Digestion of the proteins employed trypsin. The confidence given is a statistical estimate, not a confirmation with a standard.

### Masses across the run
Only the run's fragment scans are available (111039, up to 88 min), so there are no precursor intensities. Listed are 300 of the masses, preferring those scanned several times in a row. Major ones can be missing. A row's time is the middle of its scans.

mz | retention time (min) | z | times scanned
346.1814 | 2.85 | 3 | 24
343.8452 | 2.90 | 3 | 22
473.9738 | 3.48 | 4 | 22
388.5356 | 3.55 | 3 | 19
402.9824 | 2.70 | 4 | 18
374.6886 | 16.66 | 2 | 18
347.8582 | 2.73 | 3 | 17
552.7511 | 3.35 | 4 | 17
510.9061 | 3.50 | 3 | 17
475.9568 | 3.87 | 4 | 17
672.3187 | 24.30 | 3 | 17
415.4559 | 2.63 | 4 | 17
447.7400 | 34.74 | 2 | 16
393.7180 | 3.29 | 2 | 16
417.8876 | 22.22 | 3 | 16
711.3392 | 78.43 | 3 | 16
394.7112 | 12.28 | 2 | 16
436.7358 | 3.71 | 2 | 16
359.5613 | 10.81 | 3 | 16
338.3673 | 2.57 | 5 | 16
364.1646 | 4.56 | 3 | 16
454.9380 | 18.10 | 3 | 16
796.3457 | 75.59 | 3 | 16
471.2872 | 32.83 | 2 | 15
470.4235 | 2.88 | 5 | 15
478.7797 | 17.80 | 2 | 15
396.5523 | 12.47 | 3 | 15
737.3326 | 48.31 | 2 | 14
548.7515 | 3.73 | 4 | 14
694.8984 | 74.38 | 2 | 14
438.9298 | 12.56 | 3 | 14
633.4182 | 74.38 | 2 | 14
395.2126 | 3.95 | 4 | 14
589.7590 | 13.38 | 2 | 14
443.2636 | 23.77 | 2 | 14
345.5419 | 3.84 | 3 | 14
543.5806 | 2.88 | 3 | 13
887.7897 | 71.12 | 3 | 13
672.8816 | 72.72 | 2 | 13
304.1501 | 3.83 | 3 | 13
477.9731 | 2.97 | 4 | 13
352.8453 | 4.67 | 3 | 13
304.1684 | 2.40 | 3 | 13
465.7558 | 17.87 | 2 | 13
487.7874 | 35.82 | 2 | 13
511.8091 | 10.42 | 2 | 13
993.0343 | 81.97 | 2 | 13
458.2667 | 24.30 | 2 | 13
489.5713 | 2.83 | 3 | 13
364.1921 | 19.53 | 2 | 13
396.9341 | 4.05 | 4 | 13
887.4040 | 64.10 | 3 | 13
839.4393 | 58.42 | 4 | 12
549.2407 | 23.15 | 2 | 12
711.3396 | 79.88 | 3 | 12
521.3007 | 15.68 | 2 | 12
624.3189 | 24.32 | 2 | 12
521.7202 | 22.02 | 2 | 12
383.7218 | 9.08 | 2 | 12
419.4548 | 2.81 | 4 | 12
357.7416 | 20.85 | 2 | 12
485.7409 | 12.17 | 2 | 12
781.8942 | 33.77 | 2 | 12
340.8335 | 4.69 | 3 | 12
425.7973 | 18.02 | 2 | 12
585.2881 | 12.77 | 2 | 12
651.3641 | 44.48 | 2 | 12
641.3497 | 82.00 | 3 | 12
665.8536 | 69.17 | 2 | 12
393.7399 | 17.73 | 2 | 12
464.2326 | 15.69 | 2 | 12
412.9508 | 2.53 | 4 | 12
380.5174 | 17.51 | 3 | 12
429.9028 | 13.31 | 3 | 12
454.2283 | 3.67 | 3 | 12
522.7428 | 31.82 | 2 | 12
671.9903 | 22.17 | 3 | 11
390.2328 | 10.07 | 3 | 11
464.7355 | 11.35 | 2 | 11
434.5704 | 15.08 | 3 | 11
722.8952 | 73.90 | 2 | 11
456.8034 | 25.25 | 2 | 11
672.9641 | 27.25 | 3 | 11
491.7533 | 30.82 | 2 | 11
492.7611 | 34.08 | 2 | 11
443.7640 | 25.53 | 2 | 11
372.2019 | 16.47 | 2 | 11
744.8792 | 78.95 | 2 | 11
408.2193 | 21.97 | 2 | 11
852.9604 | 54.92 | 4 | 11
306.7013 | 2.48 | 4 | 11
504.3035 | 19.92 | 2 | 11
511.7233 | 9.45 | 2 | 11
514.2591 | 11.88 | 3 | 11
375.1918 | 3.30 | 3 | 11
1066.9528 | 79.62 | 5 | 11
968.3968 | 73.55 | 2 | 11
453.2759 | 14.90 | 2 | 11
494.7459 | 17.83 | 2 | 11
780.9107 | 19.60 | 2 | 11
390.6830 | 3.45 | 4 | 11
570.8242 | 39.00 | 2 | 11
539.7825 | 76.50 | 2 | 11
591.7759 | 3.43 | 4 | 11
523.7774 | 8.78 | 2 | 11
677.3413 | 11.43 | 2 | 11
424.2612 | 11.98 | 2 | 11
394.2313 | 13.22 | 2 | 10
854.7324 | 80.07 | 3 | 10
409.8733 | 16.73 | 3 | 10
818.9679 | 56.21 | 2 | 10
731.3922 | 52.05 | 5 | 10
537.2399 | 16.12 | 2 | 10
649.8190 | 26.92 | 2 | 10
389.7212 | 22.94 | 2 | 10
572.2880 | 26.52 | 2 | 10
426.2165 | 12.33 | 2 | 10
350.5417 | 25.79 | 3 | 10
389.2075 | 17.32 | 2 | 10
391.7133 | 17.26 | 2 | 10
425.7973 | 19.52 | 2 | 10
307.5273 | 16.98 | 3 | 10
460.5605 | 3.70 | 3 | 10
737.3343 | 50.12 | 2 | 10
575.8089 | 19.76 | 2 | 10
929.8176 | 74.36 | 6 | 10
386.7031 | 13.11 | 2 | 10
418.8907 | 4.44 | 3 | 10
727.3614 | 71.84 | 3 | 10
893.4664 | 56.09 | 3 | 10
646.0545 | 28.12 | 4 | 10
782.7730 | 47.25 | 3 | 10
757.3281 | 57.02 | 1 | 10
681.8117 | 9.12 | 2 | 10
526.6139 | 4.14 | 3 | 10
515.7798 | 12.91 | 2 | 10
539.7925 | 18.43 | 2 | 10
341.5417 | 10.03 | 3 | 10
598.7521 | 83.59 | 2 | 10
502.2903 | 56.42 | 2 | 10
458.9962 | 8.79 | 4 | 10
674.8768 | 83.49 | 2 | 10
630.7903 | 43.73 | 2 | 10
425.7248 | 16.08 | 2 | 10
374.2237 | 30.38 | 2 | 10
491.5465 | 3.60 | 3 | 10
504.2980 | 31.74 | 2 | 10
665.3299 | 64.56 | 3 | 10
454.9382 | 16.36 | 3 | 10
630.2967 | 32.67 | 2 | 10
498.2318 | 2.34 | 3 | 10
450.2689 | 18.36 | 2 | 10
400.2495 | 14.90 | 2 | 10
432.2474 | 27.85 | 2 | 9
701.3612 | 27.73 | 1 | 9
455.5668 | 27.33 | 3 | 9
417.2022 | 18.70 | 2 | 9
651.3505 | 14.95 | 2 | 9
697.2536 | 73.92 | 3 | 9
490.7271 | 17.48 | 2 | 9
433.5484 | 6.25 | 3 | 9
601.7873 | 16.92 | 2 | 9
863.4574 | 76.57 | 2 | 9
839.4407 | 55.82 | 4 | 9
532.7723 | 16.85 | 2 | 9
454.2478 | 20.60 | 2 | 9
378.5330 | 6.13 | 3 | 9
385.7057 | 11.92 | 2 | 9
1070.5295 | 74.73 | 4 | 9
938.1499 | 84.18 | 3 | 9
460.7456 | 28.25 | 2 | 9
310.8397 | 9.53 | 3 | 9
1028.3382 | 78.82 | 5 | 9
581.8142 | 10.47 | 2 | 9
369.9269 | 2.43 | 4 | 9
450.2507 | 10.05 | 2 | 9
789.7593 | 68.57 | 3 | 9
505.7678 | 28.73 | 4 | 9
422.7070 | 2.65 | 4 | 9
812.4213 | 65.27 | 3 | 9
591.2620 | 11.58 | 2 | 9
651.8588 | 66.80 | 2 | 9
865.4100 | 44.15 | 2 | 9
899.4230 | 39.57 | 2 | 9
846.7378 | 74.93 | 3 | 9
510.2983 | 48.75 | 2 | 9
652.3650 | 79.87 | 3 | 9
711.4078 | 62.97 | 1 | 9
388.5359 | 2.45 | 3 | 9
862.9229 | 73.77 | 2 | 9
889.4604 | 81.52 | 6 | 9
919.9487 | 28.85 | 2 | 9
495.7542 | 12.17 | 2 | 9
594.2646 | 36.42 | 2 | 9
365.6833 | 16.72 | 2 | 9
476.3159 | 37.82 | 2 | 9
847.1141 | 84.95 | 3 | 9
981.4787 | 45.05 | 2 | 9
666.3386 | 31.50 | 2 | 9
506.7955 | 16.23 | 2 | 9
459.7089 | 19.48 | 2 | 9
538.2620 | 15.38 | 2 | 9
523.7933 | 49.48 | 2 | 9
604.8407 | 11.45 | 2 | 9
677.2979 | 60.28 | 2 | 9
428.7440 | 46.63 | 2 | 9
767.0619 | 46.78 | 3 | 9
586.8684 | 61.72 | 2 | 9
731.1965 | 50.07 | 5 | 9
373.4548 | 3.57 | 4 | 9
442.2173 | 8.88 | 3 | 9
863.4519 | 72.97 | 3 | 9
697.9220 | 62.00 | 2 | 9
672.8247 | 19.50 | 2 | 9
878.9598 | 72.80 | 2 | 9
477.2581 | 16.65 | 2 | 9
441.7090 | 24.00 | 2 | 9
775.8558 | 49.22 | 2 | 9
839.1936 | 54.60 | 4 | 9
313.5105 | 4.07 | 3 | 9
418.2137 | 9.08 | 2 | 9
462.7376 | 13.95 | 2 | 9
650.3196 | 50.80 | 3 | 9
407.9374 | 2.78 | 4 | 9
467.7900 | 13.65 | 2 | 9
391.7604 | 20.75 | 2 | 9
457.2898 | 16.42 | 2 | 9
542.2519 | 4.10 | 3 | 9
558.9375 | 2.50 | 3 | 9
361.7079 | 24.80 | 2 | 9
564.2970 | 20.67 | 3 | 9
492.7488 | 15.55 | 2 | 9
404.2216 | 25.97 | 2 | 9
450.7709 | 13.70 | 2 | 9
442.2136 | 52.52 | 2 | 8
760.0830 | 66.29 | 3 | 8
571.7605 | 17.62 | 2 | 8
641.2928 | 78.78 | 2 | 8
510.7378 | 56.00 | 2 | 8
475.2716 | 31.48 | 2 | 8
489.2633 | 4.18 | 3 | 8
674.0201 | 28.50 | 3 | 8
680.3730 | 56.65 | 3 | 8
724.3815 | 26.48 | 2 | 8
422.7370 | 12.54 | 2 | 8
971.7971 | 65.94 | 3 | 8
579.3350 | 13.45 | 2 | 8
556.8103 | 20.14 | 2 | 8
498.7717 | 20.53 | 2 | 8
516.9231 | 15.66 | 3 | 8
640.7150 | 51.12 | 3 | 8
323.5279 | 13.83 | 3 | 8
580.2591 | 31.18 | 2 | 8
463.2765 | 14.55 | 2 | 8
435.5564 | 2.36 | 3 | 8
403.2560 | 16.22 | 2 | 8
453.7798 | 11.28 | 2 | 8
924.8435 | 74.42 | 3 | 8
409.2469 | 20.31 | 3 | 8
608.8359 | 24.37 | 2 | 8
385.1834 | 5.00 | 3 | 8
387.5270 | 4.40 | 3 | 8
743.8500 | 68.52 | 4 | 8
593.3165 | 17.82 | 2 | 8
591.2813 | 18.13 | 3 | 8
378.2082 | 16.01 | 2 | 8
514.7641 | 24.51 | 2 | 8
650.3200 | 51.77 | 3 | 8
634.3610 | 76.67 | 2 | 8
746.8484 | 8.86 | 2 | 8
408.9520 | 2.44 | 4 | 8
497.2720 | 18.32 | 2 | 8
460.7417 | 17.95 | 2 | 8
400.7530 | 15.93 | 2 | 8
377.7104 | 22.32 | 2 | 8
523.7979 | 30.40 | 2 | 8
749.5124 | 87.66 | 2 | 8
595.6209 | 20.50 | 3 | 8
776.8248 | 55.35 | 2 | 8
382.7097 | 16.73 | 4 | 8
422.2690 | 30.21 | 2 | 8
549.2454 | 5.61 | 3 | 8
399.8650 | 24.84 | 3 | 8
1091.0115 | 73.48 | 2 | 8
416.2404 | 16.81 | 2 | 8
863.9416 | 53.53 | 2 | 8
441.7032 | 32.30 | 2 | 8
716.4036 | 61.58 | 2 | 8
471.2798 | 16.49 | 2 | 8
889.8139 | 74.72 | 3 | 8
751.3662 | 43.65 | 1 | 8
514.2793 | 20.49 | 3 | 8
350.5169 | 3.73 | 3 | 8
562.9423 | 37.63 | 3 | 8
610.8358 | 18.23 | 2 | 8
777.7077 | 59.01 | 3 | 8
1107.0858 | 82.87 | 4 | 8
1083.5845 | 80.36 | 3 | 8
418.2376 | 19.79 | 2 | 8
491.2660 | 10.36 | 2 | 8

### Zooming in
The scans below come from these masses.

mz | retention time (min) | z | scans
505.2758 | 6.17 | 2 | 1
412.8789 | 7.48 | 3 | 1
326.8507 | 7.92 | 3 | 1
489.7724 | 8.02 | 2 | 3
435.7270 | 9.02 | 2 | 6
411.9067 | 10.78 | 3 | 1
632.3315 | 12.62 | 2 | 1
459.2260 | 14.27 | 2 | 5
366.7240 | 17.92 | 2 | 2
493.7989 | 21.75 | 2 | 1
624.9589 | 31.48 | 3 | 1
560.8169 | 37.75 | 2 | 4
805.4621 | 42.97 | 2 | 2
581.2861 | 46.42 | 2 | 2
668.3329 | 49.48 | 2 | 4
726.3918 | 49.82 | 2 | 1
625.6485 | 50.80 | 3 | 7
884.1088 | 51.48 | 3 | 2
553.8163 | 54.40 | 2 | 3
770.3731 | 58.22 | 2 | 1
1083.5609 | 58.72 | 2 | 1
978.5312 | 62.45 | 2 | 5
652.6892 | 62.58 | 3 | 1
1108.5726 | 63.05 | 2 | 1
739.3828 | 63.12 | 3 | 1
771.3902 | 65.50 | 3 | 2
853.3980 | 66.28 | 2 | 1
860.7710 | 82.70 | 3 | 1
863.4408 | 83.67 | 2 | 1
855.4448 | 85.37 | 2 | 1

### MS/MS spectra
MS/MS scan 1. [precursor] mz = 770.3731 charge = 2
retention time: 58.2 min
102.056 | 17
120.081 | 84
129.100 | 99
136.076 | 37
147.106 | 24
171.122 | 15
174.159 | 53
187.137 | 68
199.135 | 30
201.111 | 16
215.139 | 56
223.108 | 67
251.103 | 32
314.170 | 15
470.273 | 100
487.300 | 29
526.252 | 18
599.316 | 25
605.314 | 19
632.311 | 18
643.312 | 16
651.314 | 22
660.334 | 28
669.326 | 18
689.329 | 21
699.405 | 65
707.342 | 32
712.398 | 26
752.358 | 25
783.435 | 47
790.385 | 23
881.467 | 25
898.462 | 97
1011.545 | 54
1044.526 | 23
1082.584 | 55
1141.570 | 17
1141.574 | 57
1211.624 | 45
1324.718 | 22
Call: SYFPYLLETYDK with an M+1 precursor (85%)
Assignments: 102.056 = immonium E; 120.081 = immonium F; 136.076 = immonium Y; 223.108 = a2; 251.103 = b2; 526.252 = y4; 881.467 = y7; 1044.526 = y8; 1141.574 = y9

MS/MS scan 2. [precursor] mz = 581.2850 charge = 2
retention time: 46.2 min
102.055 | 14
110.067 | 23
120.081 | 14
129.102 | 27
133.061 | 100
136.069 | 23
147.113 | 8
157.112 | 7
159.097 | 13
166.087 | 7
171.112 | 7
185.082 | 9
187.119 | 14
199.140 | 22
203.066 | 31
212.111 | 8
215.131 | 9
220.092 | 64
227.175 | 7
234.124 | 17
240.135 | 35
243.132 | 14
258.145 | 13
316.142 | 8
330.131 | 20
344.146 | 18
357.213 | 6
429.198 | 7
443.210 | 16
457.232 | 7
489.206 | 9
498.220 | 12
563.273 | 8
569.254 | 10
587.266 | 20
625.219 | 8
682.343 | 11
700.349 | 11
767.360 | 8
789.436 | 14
Call: ASVVDDIIESN (99%)
Assignments: 102.055 = immonium E; 133.061 = y1; 203.066 = y2-17; 220.092 = y2; 227.175 = int II; 240.135 = b3-18; 243.132 = int IE; 258.145 = b3; 330.131 = int VDD; 344.146 = int DDI; 357.213 = b4; 429.198 = int VVDD; 443.210 = int VDDI; 457.232 = int DDII; 569.254 = b6-18; 587.266 = b6; 682.343 = b7-18; 700.349 = b7

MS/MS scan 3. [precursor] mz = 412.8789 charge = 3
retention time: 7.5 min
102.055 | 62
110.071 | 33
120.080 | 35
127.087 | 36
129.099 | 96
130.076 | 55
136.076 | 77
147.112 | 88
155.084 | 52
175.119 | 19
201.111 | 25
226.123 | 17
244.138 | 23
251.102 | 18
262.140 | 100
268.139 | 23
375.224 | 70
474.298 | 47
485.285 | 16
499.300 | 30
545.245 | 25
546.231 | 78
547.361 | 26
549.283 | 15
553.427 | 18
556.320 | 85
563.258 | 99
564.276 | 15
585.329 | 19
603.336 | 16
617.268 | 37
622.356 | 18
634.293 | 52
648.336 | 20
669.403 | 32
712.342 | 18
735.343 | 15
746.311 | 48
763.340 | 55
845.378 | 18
Call: QRYDAEVLDK (99%)
Assignments: 102.055 = immonium E; 136.076 = immonium Y; 147.112 = y1; 262.140 = y2; 268.139 = b2-17; 375.224 = y3; 474.298 = y4; 545.245 = b4-18; 546.231 = b4-17; 563.258 = b4; 585.329 = y5-18; 603.336 = y5; 617.268 = b5-17; 634.293 = b5; 735.343 = a6; 746.311 = b6-17; 763.340 = b6; 845.378 = b7-17

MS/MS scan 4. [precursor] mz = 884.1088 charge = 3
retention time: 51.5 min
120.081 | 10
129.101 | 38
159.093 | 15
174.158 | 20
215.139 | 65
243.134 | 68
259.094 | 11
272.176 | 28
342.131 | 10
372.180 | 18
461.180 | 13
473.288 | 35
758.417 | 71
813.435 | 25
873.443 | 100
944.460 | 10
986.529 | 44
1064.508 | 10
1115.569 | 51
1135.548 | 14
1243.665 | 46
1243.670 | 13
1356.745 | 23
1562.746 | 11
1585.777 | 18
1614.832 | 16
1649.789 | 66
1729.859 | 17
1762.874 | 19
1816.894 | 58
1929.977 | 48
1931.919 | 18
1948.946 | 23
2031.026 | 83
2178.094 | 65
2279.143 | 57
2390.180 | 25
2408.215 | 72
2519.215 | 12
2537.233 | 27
Call: IEETFTLSDEEIKEIN(deam)GLDQGLR (99%)
Assignments: 120.081 = immonium F; 215.139 = a2; 243.134 = b2; 259.094 = int EE; 372.180 = b3; 473.288 = y4; 758.417 = y7; 873.443 = y8; 986.529 = y9; 1115.569 = y10; 1243.665 = y11; 1356.745 = y12; 1614.832 = y14; 1729.859 = y15; 1816.894 = y16; 1929.977 = y17; 1931.919 = b17-18; 2031.026 = y18; 2178.094 = y19; 2279.143 = y20; 2390.180 = y21-18; 2519.215 = y22-18; 2537.233 = y22

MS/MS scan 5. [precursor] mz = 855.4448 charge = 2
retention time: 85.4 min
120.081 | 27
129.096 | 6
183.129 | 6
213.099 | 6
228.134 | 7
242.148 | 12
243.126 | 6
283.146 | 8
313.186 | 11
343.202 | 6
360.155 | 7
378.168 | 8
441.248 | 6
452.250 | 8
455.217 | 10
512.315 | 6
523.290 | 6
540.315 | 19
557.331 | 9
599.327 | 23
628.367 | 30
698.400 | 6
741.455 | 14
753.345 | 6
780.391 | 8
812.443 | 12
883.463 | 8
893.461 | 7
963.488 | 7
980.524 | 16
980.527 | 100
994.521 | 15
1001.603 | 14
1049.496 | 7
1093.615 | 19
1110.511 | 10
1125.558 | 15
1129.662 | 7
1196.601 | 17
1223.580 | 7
Call: IEASLAMTILETFDR (90%)
Assignments: 120.081 = immonium F; 780.391 = y6; 893.461 = y7; 994.521 = y8; 1125.558 = y9; 1196.601 = y10
Apparently also in the isolation window: GALAQVPELDPNSVEEIFFGNVLPANVGQAPAR (4+), giving 242.148 = b3; 313.186 = b4; 441.248 = b5; 540.315 = b6; 599.327 = y6; 812.443 = y8; 980.527 = y10; 1093.615 = y11

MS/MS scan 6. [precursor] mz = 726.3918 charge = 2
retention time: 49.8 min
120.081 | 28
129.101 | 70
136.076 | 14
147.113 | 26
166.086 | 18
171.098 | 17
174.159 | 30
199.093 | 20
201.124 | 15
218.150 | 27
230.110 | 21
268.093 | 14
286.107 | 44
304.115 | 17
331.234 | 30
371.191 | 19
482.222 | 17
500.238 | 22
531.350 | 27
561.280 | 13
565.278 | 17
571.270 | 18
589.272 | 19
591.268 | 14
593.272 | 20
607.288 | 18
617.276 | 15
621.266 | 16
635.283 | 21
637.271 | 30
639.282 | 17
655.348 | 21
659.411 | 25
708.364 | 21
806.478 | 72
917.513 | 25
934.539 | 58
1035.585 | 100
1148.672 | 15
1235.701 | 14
Call: ESSLTQFQSILAK (99%)
Assignments: 120.081 = immonium F; 129.101 = y1-18; 147.113 = y1; 201.124 = y2-17; 218.150 = y2; 286.107 = b3-18; 304.115 = b3; 331.234 = y3; 500.238 = b5-18; 531.350 = y5; 659.411 = y6; 806.478 = y7; 917.513 = y8-17; 934.539 = y8; 1035.585 = y9; 1148.672 = y10; 1235.701 = y11

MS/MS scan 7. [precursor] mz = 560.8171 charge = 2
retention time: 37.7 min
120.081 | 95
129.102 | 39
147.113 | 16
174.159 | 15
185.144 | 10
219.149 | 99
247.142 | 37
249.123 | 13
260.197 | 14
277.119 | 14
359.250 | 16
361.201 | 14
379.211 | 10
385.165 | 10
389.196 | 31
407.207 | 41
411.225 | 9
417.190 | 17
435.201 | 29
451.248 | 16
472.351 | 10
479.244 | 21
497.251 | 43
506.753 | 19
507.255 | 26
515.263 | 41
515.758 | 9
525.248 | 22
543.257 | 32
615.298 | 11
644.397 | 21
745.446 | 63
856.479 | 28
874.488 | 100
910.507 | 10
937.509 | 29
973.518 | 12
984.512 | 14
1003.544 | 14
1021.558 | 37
Call: VFETGDIVLK (99%)
Assignments: 120.081 = immonium F; 129.102 = y1-18; 147.113 = y1; 219.149 = a2; 247.142 = b2; 249.123 = int FE-28; 260.197 = y2; 277.119 = int FE; 472.351 = y4; 644.397 = y6; 745.446 = y7; 856.479 = y8-18; 874.488 = y8; 1003.544 = y9-18; 1021.558 = y9

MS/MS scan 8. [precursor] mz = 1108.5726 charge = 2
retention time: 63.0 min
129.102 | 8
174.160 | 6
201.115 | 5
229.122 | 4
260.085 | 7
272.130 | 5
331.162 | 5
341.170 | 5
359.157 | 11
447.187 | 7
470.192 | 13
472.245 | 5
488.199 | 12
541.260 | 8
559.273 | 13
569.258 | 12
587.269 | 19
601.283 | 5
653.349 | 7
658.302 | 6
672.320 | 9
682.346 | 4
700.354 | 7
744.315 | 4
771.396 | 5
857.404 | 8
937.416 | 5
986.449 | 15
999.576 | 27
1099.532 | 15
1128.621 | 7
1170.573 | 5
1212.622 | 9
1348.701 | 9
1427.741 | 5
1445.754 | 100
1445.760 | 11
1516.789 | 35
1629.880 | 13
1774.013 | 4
Call: EVSDGVIAPGYEPEALEILSK (90%)
Assignments: 129.102 = y1-18; 229.122 = b2; 359.157 = int VSDG; 447.187 = int PGYE; 470.192 = b5-18; 488.199 = b5; 559.273 = a6; 569.258 = b6-18; 587.269 = b6; 653.349 = int PEALEI; 682.346 = b7-18; 700.354 = b7; 771.396 = b8; 999.576 = y9; 1128.621 = y10; 1348.701 = y12; 1427.741 = y13-18; 1445.754 = y13; 1516.789 = y14; 1629.880 = y15

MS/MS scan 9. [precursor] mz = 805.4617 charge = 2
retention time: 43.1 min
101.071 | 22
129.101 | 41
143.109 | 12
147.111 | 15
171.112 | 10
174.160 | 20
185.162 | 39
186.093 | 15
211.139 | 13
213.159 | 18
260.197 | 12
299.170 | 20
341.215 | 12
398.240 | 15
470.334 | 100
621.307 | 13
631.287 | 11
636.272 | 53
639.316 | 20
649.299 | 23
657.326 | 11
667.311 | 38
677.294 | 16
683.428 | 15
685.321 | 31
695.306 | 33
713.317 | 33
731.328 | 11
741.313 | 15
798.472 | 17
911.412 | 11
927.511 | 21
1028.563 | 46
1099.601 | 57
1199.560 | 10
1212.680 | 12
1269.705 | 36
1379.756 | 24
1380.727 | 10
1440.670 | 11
Call: LVQGLATEN(deam)NVPLIK (50%); or LVQGLATENN(deam)VPLIK (45%)
Assignments, assuming the first: 101.071 = immonium Q; 129.101 = y1-18; 147.111 = y1; 171.112 = int GL; 185.162 = a2; 213.159 = b2; 260.197 = y2; 299.170 = int QGL; 341.215 = b3; 398.240 = b4; 470.334 = y4; 798.472 = y7; 927.511 = y8; 1028.563 = y9; 1099.601 = y10; 1212.680 = y11; 1269.705 = y12; 1379.756 = y13-18; 1380.727 = y13-17

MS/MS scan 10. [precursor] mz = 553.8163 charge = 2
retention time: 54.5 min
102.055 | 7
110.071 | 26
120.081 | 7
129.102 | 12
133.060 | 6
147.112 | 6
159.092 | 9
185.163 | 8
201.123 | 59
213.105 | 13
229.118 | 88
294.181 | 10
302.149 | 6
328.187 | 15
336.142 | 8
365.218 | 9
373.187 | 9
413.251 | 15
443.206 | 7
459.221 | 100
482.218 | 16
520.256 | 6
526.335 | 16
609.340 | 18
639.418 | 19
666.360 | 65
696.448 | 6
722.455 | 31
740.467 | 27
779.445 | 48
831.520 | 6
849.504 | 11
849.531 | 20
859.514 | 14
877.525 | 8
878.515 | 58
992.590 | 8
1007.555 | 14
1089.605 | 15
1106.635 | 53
Call: VEVLGPFAFK (99%)
Assignments: 102.055 = immonium E; 120.081 = immonium F; 129.102 = y1-18; 147.112 = y1; 201.123 = a2; 229.118 = b2; 294.181 = y2; 302.149 = int GPF; 328.187 = b3; 365.218 = y3; 373.187 = int GPFA; 609.340 = y5; 666.360 = y6; 779.445 = y7; 878.515 = y8; 1007.555 = y9

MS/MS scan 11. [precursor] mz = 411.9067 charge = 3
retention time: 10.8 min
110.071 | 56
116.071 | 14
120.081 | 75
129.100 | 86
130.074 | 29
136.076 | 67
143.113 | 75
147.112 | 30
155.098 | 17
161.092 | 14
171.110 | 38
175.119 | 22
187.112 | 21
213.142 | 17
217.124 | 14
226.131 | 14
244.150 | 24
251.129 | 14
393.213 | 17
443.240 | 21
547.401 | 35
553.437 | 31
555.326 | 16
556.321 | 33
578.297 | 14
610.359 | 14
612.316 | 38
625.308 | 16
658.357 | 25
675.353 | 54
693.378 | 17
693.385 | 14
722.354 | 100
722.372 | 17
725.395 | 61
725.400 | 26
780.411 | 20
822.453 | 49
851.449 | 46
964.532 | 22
Call: AVVLASHLGRPN (99%)
Assignments: 110.071 = immonium H; 171.110 = b2; 443.240 = y4; 556.321 = y5; 693.378 = y6; 780.411 = y7; 851.449 = y8; 964.532 = y9

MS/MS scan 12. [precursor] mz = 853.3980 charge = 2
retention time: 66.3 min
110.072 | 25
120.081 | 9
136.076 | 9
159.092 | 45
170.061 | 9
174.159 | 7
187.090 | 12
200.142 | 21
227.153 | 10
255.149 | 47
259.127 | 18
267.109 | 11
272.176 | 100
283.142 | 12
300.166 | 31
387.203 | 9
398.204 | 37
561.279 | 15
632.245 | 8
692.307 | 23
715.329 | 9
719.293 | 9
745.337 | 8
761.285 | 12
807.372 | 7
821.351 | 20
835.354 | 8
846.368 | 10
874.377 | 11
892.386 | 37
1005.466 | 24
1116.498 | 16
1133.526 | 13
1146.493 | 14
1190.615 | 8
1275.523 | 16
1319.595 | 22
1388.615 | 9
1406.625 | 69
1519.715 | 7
Call: WLSGEQLAEMYHEL (99%)
Assignments: 110.072 = immonium H; 136.076 = immonium Y; 159.092 = immonium W; 267.109 = int HE; 272.176 = a2; 387.203 = b3; 398.204 = y3; 692.307 = y5; 821.351 = y6; 874.377 = y7-18; 892.386 = y7; 1005.466 = y8; 1116.498 = y9-17; 1133.526 = y9; 1319.595 = y11; 1388.615 = y12-18; 1406.625 = y12; 1519.715 = y13

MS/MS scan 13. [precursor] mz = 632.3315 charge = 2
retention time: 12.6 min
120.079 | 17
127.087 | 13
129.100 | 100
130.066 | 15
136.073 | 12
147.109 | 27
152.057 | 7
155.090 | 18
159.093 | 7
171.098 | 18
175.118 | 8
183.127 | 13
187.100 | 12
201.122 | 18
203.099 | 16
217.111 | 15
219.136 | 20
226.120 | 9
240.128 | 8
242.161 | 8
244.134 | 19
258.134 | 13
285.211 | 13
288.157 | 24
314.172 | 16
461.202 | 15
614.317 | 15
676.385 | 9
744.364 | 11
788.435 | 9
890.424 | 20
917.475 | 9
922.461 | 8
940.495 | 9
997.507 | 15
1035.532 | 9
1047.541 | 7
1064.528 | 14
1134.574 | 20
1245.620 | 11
Call: KAFEDAIDVQK (90%)
Assignments: 120.079 = immonium F; 890.424 = b8; 917.475 = y8; 1064.528 = y9

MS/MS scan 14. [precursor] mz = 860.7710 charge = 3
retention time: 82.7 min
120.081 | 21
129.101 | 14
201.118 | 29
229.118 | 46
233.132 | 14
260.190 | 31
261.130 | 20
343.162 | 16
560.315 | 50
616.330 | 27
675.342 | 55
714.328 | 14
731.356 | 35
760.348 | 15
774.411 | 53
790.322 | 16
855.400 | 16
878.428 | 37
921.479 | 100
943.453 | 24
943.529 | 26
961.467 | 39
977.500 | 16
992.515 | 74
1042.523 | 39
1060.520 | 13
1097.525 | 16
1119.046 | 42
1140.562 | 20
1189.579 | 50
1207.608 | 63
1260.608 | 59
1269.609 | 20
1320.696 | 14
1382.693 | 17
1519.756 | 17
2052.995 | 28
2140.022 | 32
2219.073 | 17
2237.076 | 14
Call: M(ox)LGLTEAQTVEALSQAFVDGQSLR (90%)
Assignments: 120.081 = immonium F; 229.118 = int VE; 233.132 = a2; 261.130 = b2; 560.315 = y5; 675.342 = y6; 774.411 = y7; 921.479 = y8; 943.453 = b9-18; 961.467 = b9; 992.515 = y9; 1042.523 = b10-18; 1189.579 = b11; 1207.608 = y11; 1260.608 = b12; 1320.696 = y12

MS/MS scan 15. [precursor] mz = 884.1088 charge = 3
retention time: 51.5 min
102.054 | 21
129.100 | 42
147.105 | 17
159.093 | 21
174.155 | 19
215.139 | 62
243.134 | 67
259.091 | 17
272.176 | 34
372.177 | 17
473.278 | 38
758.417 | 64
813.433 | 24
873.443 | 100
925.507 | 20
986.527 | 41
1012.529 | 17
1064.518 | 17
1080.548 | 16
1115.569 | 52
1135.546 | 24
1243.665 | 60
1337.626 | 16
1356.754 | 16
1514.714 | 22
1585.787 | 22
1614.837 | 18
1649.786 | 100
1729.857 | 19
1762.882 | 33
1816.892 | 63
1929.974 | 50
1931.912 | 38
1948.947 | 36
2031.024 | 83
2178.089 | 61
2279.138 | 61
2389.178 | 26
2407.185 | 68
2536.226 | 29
Same precursor as scan 4 and at about the same time. The peaks in common include scan 4's y12, y14, y15, y16, y17, y18, y19 and y20.
Call: IEETFTLSDEEIKEIN(deam)GLDQGLR (99%)
Assignments: 102.054 = immonium E; 215.139 = a2; 243.134 = b2; 259.091 = int EE; 372.177 = b3; 758.417 = y7; 873.443 = y8; 986.527 = y9; 1080.548 = y19-18(2+); 1115.569 = y10; 1243.665 = y11; 1356.754 = y12; 1614.837 = y14; 1729.857 = y15; 1816.892 = y16; 1929.974 = y17; 1931.912 = b17-18; 2031.024 = y18; 2178.089 = y19; 2279.138 = y20

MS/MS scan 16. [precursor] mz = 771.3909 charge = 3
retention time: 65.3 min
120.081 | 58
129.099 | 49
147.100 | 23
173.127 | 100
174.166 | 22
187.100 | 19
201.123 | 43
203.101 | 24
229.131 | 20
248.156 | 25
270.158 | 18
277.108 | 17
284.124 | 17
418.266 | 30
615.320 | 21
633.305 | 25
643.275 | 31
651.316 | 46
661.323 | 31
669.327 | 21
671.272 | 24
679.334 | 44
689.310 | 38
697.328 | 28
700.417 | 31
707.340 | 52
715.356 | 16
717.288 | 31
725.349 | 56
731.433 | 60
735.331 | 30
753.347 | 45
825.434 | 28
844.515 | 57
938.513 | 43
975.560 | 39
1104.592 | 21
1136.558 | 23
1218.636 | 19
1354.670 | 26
Call: TVSVDSVFEQNEMIDVVAVTK with an M+2 precursor (90%)
Assignments: 120.081 = immonium F; 173.127 = a2; 201.123 = b2; 248.156 = y2; 418.266 = y4; 731.433 = y7; 844.515 = y8; 975.560 = y9; 1104.592 = y10; 1218.636 = y11

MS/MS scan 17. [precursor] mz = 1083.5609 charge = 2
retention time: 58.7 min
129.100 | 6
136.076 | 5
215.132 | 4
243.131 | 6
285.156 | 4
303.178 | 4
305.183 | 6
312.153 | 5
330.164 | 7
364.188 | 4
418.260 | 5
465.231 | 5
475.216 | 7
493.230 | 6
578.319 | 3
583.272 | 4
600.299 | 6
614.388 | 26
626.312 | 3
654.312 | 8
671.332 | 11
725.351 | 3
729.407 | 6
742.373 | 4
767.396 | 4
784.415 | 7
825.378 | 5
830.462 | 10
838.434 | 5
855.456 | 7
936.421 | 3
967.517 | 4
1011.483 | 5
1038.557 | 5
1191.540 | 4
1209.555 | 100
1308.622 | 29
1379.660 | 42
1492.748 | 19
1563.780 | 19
Call: LESYISSVEQTVTDPVLSAK (90%)
Assignments: 129.100 = y1-18; 136.076 = immonium Y; 243.131 = b2; 305.183 = y3; 312.153 = b3-18; 330.164 = b3; 364.188 = int SYI; 418.260 = y4; 465.231 = a4; 475.216 = b4-18; 493.230 = b4; 614.388 = y6; 729.407 = y7; 830.462 = y8
Apparently also in the isolation window: GNITDVAIAVPTWYTEEQR (2+), giving 285.156 = b3; 303.178 = y2; 600.299 = b6; 671.332 = b7; 784.415 = b8; 855.456 = b9; 1209.555 = y9; 1308.622 = y10; 1379.660 = y11; 1492.748 = y12; 1563.780 = y13

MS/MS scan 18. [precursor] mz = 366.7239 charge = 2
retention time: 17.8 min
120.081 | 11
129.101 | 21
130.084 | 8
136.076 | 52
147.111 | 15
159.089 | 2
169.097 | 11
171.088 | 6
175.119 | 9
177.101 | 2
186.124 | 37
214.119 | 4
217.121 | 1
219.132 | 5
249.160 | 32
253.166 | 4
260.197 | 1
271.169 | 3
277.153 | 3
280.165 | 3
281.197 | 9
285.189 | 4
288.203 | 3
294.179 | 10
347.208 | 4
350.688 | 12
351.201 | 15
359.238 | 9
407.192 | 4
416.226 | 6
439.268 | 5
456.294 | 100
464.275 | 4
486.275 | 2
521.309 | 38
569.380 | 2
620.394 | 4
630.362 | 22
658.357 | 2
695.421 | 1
Call: KGVPGFK (95%)
Assignments: 120.081 = immonium F; 129.101 = y1-18; 130.084 = y1-17; 147.111 = y1; 169.097 = b2-17; 186.124 = b2; 277.153 = y2-17; 285.189 = b3; 294.179 = y2; 351.201 = y3; 439.268 = b5

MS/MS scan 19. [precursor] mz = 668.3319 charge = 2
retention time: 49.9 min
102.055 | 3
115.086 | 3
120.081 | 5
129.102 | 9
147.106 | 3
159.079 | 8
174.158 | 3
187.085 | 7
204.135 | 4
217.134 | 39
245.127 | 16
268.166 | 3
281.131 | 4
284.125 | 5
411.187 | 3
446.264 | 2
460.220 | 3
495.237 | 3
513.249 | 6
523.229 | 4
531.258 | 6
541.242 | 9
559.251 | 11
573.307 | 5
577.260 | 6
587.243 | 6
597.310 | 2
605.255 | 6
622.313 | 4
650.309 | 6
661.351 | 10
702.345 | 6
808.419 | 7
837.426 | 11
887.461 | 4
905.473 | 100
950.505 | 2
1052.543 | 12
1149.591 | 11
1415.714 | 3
Call: GEPFPFSQLEGK (99%)
Assignments: 102.055 = immonium E; 120.081 = immonium F; 129.102 = y1-18; 159.079 = a2; 204.135 = y2; 217.134 = int PF-28; 245.127 = int PF; 284.125 = b3; 446.264 = y4; 460.220 = int PFSQ; 573.307 = int PFSQL; 661.351 = y6; 702.345 = int PFSQLE; 808.419 = y7; 887.461 = y8-18; 905.473 = y8; 1052.543 = y9; 1149.591 = y10

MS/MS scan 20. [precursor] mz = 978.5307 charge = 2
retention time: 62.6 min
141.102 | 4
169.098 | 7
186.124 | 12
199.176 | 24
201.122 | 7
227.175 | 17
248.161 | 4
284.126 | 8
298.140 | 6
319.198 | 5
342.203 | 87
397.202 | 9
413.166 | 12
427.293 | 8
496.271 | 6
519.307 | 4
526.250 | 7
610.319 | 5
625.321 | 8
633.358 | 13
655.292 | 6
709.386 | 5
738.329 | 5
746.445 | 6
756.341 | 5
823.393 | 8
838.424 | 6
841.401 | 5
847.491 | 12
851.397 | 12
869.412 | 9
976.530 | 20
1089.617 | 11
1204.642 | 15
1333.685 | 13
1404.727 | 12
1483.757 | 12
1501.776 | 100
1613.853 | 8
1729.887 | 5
Call: IIDLPAEDIETINSLATK (99%)
Assignments: 141.102 = int PA-28; 169.098 = int PA; 201.122 = int SL; 227.175 = b2; 248.161 = y2; 298.140 = int PAE; 319.198 = y3; 342.203 = b3; 413.166 = int PAED; 526.250 = int PAEDI; 633.358 = y6; 655.292 = int PAEDIE; 746.445 = y7; 847.491 = y8; 976.530 = y9; 1089.617 = y10; 1204.642 = y11; 1333.685 = y12; 1404.727 = y13; 1483.757 = y14-18; 1501.776 = y14; 1729.887 = y16

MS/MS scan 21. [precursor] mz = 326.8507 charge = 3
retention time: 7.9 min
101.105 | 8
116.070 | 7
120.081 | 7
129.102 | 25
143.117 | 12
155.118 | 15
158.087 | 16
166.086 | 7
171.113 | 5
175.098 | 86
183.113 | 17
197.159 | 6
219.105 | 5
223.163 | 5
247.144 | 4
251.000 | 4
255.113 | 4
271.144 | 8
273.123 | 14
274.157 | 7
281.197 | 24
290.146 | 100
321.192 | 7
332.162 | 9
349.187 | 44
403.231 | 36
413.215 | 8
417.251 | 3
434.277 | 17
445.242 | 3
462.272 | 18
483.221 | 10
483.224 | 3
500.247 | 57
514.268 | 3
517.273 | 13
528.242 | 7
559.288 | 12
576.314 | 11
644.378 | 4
Call: KYGLNIDR (98%)
Assignments: 143.117 = int GL-28; 171.113 = int GL; 175.098 = b3(2+); 273.123 = y2-17; 274.157 = b2-18; 290.146 = y2; 321.192 = a3; 332.162 = b3-17; 349.187 = b3; 403.231 = y3; 434.277 = a4; 445.242 = b4-17; 462.272 = b4; 500.247 = y4-17; 517.273 = y4; 559.288 = b5-17; 576.314 = b5

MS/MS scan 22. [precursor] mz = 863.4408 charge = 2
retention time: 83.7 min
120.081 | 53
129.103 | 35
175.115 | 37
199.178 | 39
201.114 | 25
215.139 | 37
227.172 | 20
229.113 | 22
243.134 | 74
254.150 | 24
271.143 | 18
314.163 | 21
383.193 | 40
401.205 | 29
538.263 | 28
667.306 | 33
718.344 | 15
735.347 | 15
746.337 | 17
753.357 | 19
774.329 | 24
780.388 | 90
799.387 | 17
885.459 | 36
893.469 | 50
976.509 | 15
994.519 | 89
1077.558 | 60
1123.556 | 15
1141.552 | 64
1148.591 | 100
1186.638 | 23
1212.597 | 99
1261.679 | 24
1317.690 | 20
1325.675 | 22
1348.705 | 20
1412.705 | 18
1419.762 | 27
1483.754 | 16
Compared with scan 5, the neutral mass is about 15.99 Da heavier. Recurring here: that scan's y6, y7 and y8. Moved by the same mass: scan 5's y9 to 1141.552, y10 to 1212.597.
Call: IEASLAM(ox)TILETFDR (99%)
Assignments: 120.081 = immonium F; 215.139 = a2; 243.134 = b2; 383.193 = b4-18; 401.205 = b4; 538.263 = y4; 667.306 = y5; 780.388 = y6; 893.469 = y7; 976.509 = y8-18; 994.519 = y8; 1077.558 = y9-64; 1123.556 = y9-18; 1141.552 = y9; 1148.591 = y10-64; 1212.597 = y10; 1261.679 = y11-64; 1325.675 = y11; 1348.705 = y12-64; 1412.705 = y12; 1483.754 = y13

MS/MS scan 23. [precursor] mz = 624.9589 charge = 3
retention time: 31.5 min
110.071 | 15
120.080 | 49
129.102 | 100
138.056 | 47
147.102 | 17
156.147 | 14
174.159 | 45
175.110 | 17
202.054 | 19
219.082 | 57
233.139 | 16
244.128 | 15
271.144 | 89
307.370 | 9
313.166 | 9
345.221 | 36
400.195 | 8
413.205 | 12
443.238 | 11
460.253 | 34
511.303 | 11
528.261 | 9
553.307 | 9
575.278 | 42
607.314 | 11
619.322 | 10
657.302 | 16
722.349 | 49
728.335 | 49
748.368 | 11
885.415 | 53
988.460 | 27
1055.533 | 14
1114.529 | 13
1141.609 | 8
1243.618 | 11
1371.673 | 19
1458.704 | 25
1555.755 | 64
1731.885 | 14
Call: YVHQEAPYYFDN(deam)GIR (99%)
Assignments: 110.071 = immonium H; 120.080 = immonium F; 345.221 = y3; 400.195 = b3; 413.205 = b7(2+); 460.253 = y4; 528.261 = b4; 575.278 = y5; 657.302 = b5; 722.349 = y6; 728.335 = b6; 885.415 = y7; 988.460 = b8

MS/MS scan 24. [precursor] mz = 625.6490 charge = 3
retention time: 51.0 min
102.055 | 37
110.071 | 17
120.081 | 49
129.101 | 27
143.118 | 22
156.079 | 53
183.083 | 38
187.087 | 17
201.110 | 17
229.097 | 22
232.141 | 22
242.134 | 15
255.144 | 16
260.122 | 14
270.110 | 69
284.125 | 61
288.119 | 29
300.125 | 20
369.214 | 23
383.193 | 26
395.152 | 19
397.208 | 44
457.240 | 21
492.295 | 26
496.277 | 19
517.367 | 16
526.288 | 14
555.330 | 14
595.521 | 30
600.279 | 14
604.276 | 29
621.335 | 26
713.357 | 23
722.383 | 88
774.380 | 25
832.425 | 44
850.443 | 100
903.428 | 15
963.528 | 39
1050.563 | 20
Call: IINNAFGIEEGLM(ox)TTVH (90%)
Assignments: 102.055 = immonium E; 110.071 = immonium H; 120.081 = immonium F; 156.079 = y1; 255.144 = y2; 457.240 = y4; 526.288 = b5; 604.276 = y5; 713.357 = b7-17; 774.380 = y7; 903.428 = y8

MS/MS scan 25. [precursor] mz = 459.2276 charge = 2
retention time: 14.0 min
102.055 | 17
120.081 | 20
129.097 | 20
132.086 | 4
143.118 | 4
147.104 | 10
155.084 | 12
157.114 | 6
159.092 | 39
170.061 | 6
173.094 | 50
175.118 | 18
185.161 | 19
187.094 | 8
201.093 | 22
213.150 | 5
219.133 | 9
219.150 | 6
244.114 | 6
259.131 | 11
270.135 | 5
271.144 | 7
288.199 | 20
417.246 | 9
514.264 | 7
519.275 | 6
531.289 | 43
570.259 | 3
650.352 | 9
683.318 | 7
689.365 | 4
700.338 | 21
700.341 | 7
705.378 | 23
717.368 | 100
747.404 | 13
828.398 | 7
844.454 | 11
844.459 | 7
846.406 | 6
Call: AEWNEIR (99%)
Assignments: 102.055 = immonium E; 159.092 = immonium W; 173.094 = a2; 175.118 = y1; 288.199 = y2; 417.246 = y3; 514.264 = y4-17; 531.289 = y4; 700.341 = y5-17; 717.368 = y5; 828.398 = y6-18; 846.406 = y6

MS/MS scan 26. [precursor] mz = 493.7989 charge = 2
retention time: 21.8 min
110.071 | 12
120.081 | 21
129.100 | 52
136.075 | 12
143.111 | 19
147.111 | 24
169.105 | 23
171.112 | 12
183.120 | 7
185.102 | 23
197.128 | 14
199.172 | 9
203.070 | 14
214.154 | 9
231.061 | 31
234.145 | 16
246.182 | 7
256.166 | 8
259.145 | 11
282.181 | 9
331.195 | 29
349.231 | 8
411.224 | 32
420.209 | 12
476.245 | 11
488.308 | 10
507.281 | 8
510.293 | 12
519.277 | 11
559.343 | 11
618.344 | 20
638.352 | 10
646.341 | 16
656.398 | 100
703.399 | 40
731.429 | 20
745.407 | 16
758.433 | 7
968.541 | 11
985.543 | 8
Call: AAILVVSADK (90%)
Assignments: 147.111 = y1; 256.166 = b3; 420.209 = y4; 519.277 = y5; 618.344 = y6; 731.429 = y7

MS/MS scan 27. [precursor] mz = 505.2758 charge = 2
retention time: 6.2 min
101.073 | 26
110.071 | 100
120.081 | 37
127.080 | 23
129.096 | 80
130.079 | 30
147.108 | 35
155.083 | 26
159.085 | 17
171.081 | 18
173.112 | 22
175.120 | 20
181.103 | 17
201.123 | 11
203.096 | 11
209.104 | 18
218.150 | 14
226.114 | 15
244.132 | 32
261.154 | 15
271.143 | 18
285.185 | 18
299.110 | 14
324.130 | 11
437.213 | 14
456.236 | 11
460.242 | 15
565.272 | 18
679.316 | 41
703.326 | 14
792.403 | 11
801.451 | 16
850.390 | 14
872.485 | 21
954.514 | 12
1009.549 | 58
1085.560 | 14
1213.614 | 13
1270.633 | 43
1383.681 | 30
Call: HADIQNLAK (99%)
Assignments: 110.071 = immonium H; 201.123 = y2-17; 209.104 = b2; 218.150 = y2; 324.130 = b3; 437.213 = b4; 565.272 = b5; 679.316 = b6; 792.403 = b7; 801.451 = y7; 872.485 = y8; 1009.549 = prec

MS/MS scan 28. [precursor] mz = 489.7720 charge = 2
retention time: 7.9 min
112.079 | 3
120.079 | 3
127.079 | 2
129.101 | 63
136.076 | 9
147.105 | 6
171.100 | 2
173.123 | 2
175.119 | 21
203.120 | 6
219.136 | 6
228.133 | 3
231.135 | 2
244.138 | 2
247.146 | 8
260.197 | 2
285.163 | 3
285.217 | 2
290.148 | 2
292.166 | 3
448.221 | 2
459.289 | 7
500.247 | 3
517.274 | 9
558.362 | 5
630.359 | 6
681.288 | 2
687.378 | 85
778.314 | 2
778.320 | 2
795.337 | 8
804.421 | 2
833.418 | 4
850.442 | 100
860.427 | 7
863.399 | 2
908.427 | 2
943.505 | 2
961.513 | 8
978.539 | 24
Call: KYGLNIDR (99%)
Assignments: 136.076 = immonium Y; 175.119 = y1; 228.133 = int LN; 290.148 = y2; 292.166 = b2; 448.221 = int YGLN; 500.247 = y4-17; 517.274 = y4; 630.359 = y5; 687.378 = y6; 804.421 = b7; 833.418 = y7-17; 850.442 = y7; 978.539 = prec

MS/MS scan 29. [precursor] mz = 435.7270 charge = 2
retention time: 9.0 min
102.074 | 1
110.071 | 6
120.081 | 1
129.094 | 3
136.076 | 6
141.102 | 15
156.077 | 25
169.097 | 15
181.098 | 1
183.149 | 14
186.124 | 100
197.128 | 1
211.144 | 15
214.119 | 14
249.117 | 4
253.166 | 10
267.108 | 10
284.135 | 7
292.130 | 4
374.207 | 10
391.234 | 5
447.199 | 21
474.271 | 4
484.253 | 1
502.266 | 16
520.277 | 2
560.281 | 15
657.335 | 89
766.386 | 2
Call: NVPLYQH (99%)
Assignments: 110.071 = immonium H; 136.076 = immonium Y; 156.077 = y1; 183.149 = int PL-28; 186.124 = a2; 197.128 = int VP; 211.144 = int PL; 214.119 = b2; 267.108 = y2-17; 284.135 = y2; 292.130 = int YQ; 374.207 = int PLY; 447.199 = y3; 502.266 = int PLYQ; 560.281 = y4; 657.335 = y5

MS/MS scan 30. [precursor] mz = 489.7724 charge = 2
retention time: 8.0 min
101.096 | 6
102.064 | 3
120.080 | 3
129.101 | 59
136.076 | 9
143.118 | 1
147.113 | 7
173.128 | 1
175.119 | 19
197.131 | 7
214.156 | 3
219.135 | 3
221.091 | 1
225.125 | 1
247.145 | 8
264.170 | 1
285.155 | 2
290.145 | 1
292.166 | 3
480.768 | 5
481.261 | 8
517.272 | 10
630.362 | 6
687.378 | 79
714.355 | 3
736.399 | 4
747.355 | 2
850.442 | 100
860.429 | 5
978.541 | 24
The same precursor as scan 28 and at about the same time. The peaks in common include that scan's b2, y1, y2, y4, y5, y6 and y7.
Call: KYGLNIDR (99%)
Assignments: 136.076 = immonium Y; 175.119 = y1; 221.091 = int YG; 264.170 = a2; 285.155 = int GLN; 290.145 = y2; 292.166 = b2; 480.768 = prec-18(2+); 481.261 = prec-17(2+); 517.272 = y4; 630.362 = y5; 687.378 = y6; 850.442 = y7; 978.541 = prec

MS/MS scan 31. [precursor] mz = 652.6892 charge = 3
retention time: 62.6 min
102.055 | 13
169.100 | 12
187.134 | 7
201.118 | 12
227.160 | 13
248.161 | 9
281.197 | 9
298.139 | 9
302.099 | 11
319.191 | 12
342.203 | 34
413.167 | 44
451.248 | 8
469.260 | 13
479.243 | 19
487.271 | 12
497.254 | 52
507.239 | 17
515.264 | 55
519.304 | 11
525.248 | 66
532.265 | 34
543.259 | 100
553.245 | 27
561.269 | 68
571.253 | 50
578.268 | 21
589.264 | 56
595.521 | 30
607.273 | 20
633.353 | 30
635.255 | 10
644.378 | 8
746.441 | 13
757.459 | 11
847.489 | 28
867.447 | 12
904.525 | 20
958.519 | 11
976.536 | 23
The same neutral mass as scan 20, in a different charge state and at about the same time. Shared peaks include scan 20's b3, y2, y6, y7, y8 and y9.
Call: IIDLPAEDIETINSLATK (99%)
Assignments: 102.055 = immonium E; 248.161 = y2; 342.203 = b3; 633.353 = y6; 746.441 = y7; 847.489 = y8; 867.447 = b8; 958.519 = y9-18; 976.536 = y9

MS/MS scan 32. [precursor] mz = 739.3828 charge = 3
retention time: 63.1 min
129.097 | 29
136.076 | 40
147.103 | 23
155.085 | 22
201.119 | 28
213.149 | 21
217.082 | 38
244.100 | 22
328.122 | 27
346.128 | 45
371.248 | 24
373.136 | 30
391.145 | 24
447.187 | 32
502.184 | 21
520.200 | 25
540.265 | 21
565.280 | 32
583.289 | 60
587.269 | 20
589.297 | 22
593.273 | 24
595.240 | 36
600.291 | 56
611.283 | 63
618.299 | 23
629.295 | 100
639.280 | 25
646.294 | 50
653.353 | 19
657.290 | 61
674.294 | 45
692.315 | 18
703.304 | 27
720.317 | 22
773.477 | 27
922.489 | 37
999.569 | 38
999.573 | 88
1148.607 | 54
Call: EVSDGVIAPGYEPEALEILSK (60%)
Assignments: 136.076 = immonium Y; 587.269 = b6; 773.477 = y7; 999.573 = y9

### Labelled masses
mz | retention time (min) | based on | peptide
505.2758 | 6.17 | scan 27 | HADIQNLAK
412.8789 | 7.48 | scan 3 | QRYDAEVLDK
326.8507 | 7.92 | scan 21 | KYGLNIDR
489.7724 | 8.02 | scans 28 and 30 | KYGLNIDR
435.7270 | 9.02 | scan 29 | NVPLYQH
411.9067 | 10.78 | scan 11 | AVVLASHLGRPN
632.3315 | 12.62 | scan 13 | KAFEDAIDVQK
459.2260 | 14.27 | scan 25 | AEWNEIR
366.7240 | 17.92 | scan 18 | KGVPGFK
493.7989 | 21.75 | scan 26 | AAILVVSADK
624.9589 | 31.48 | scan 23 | YVHQEAPYYFDN(deam)GIR
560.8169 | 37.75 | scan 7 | VFETGDIVLK
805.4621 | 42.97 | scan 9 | LVQGLATEN(deam)NVPLIK (site uncertain)
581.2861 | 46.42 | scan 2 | ASVVDDIIESN
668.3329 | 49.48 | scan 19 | GEPFPFSQLEGK
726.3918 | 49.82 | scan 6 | ESSLTQFQSILAK
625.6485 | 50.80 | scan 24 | IINNAFGIEEGLM(ox)TTVH
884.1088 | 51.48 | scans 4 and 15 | IEETFTLSDEEIKEIN(deam)GLDQGLR
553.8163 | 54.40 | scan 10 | VEVLGPFAFK
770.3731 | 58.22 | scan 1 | SYFPYLLETYDK with an M+1 precursor
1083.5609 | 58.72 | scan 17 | LESYISSVEQTVTDPVLSAK
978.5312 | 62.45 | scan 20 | IIDLPAEDIETINSLATK
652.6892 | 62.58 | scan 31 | IIDLPAEDIETINSLATK
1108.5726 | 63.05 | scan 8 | EVSDGVIAPGYEPEALEILSK
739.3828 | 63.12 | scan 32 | EVSDGVIAPGYEPEALEILSK (uncertain)
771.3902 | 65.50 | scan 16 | TVSVDSVFEQNEMIDVVAVTK with an M+2 precursor
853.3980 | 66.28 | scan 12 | WLSGEQLAEMYHEL
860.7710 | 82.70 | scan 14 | M(ox)LGLTEAQTVEALSQAFVDGQSLR
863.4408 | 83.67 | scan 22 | IEASLAM(ox)TILETFDR
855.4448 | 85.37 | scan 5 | IEASLAMTILETFDR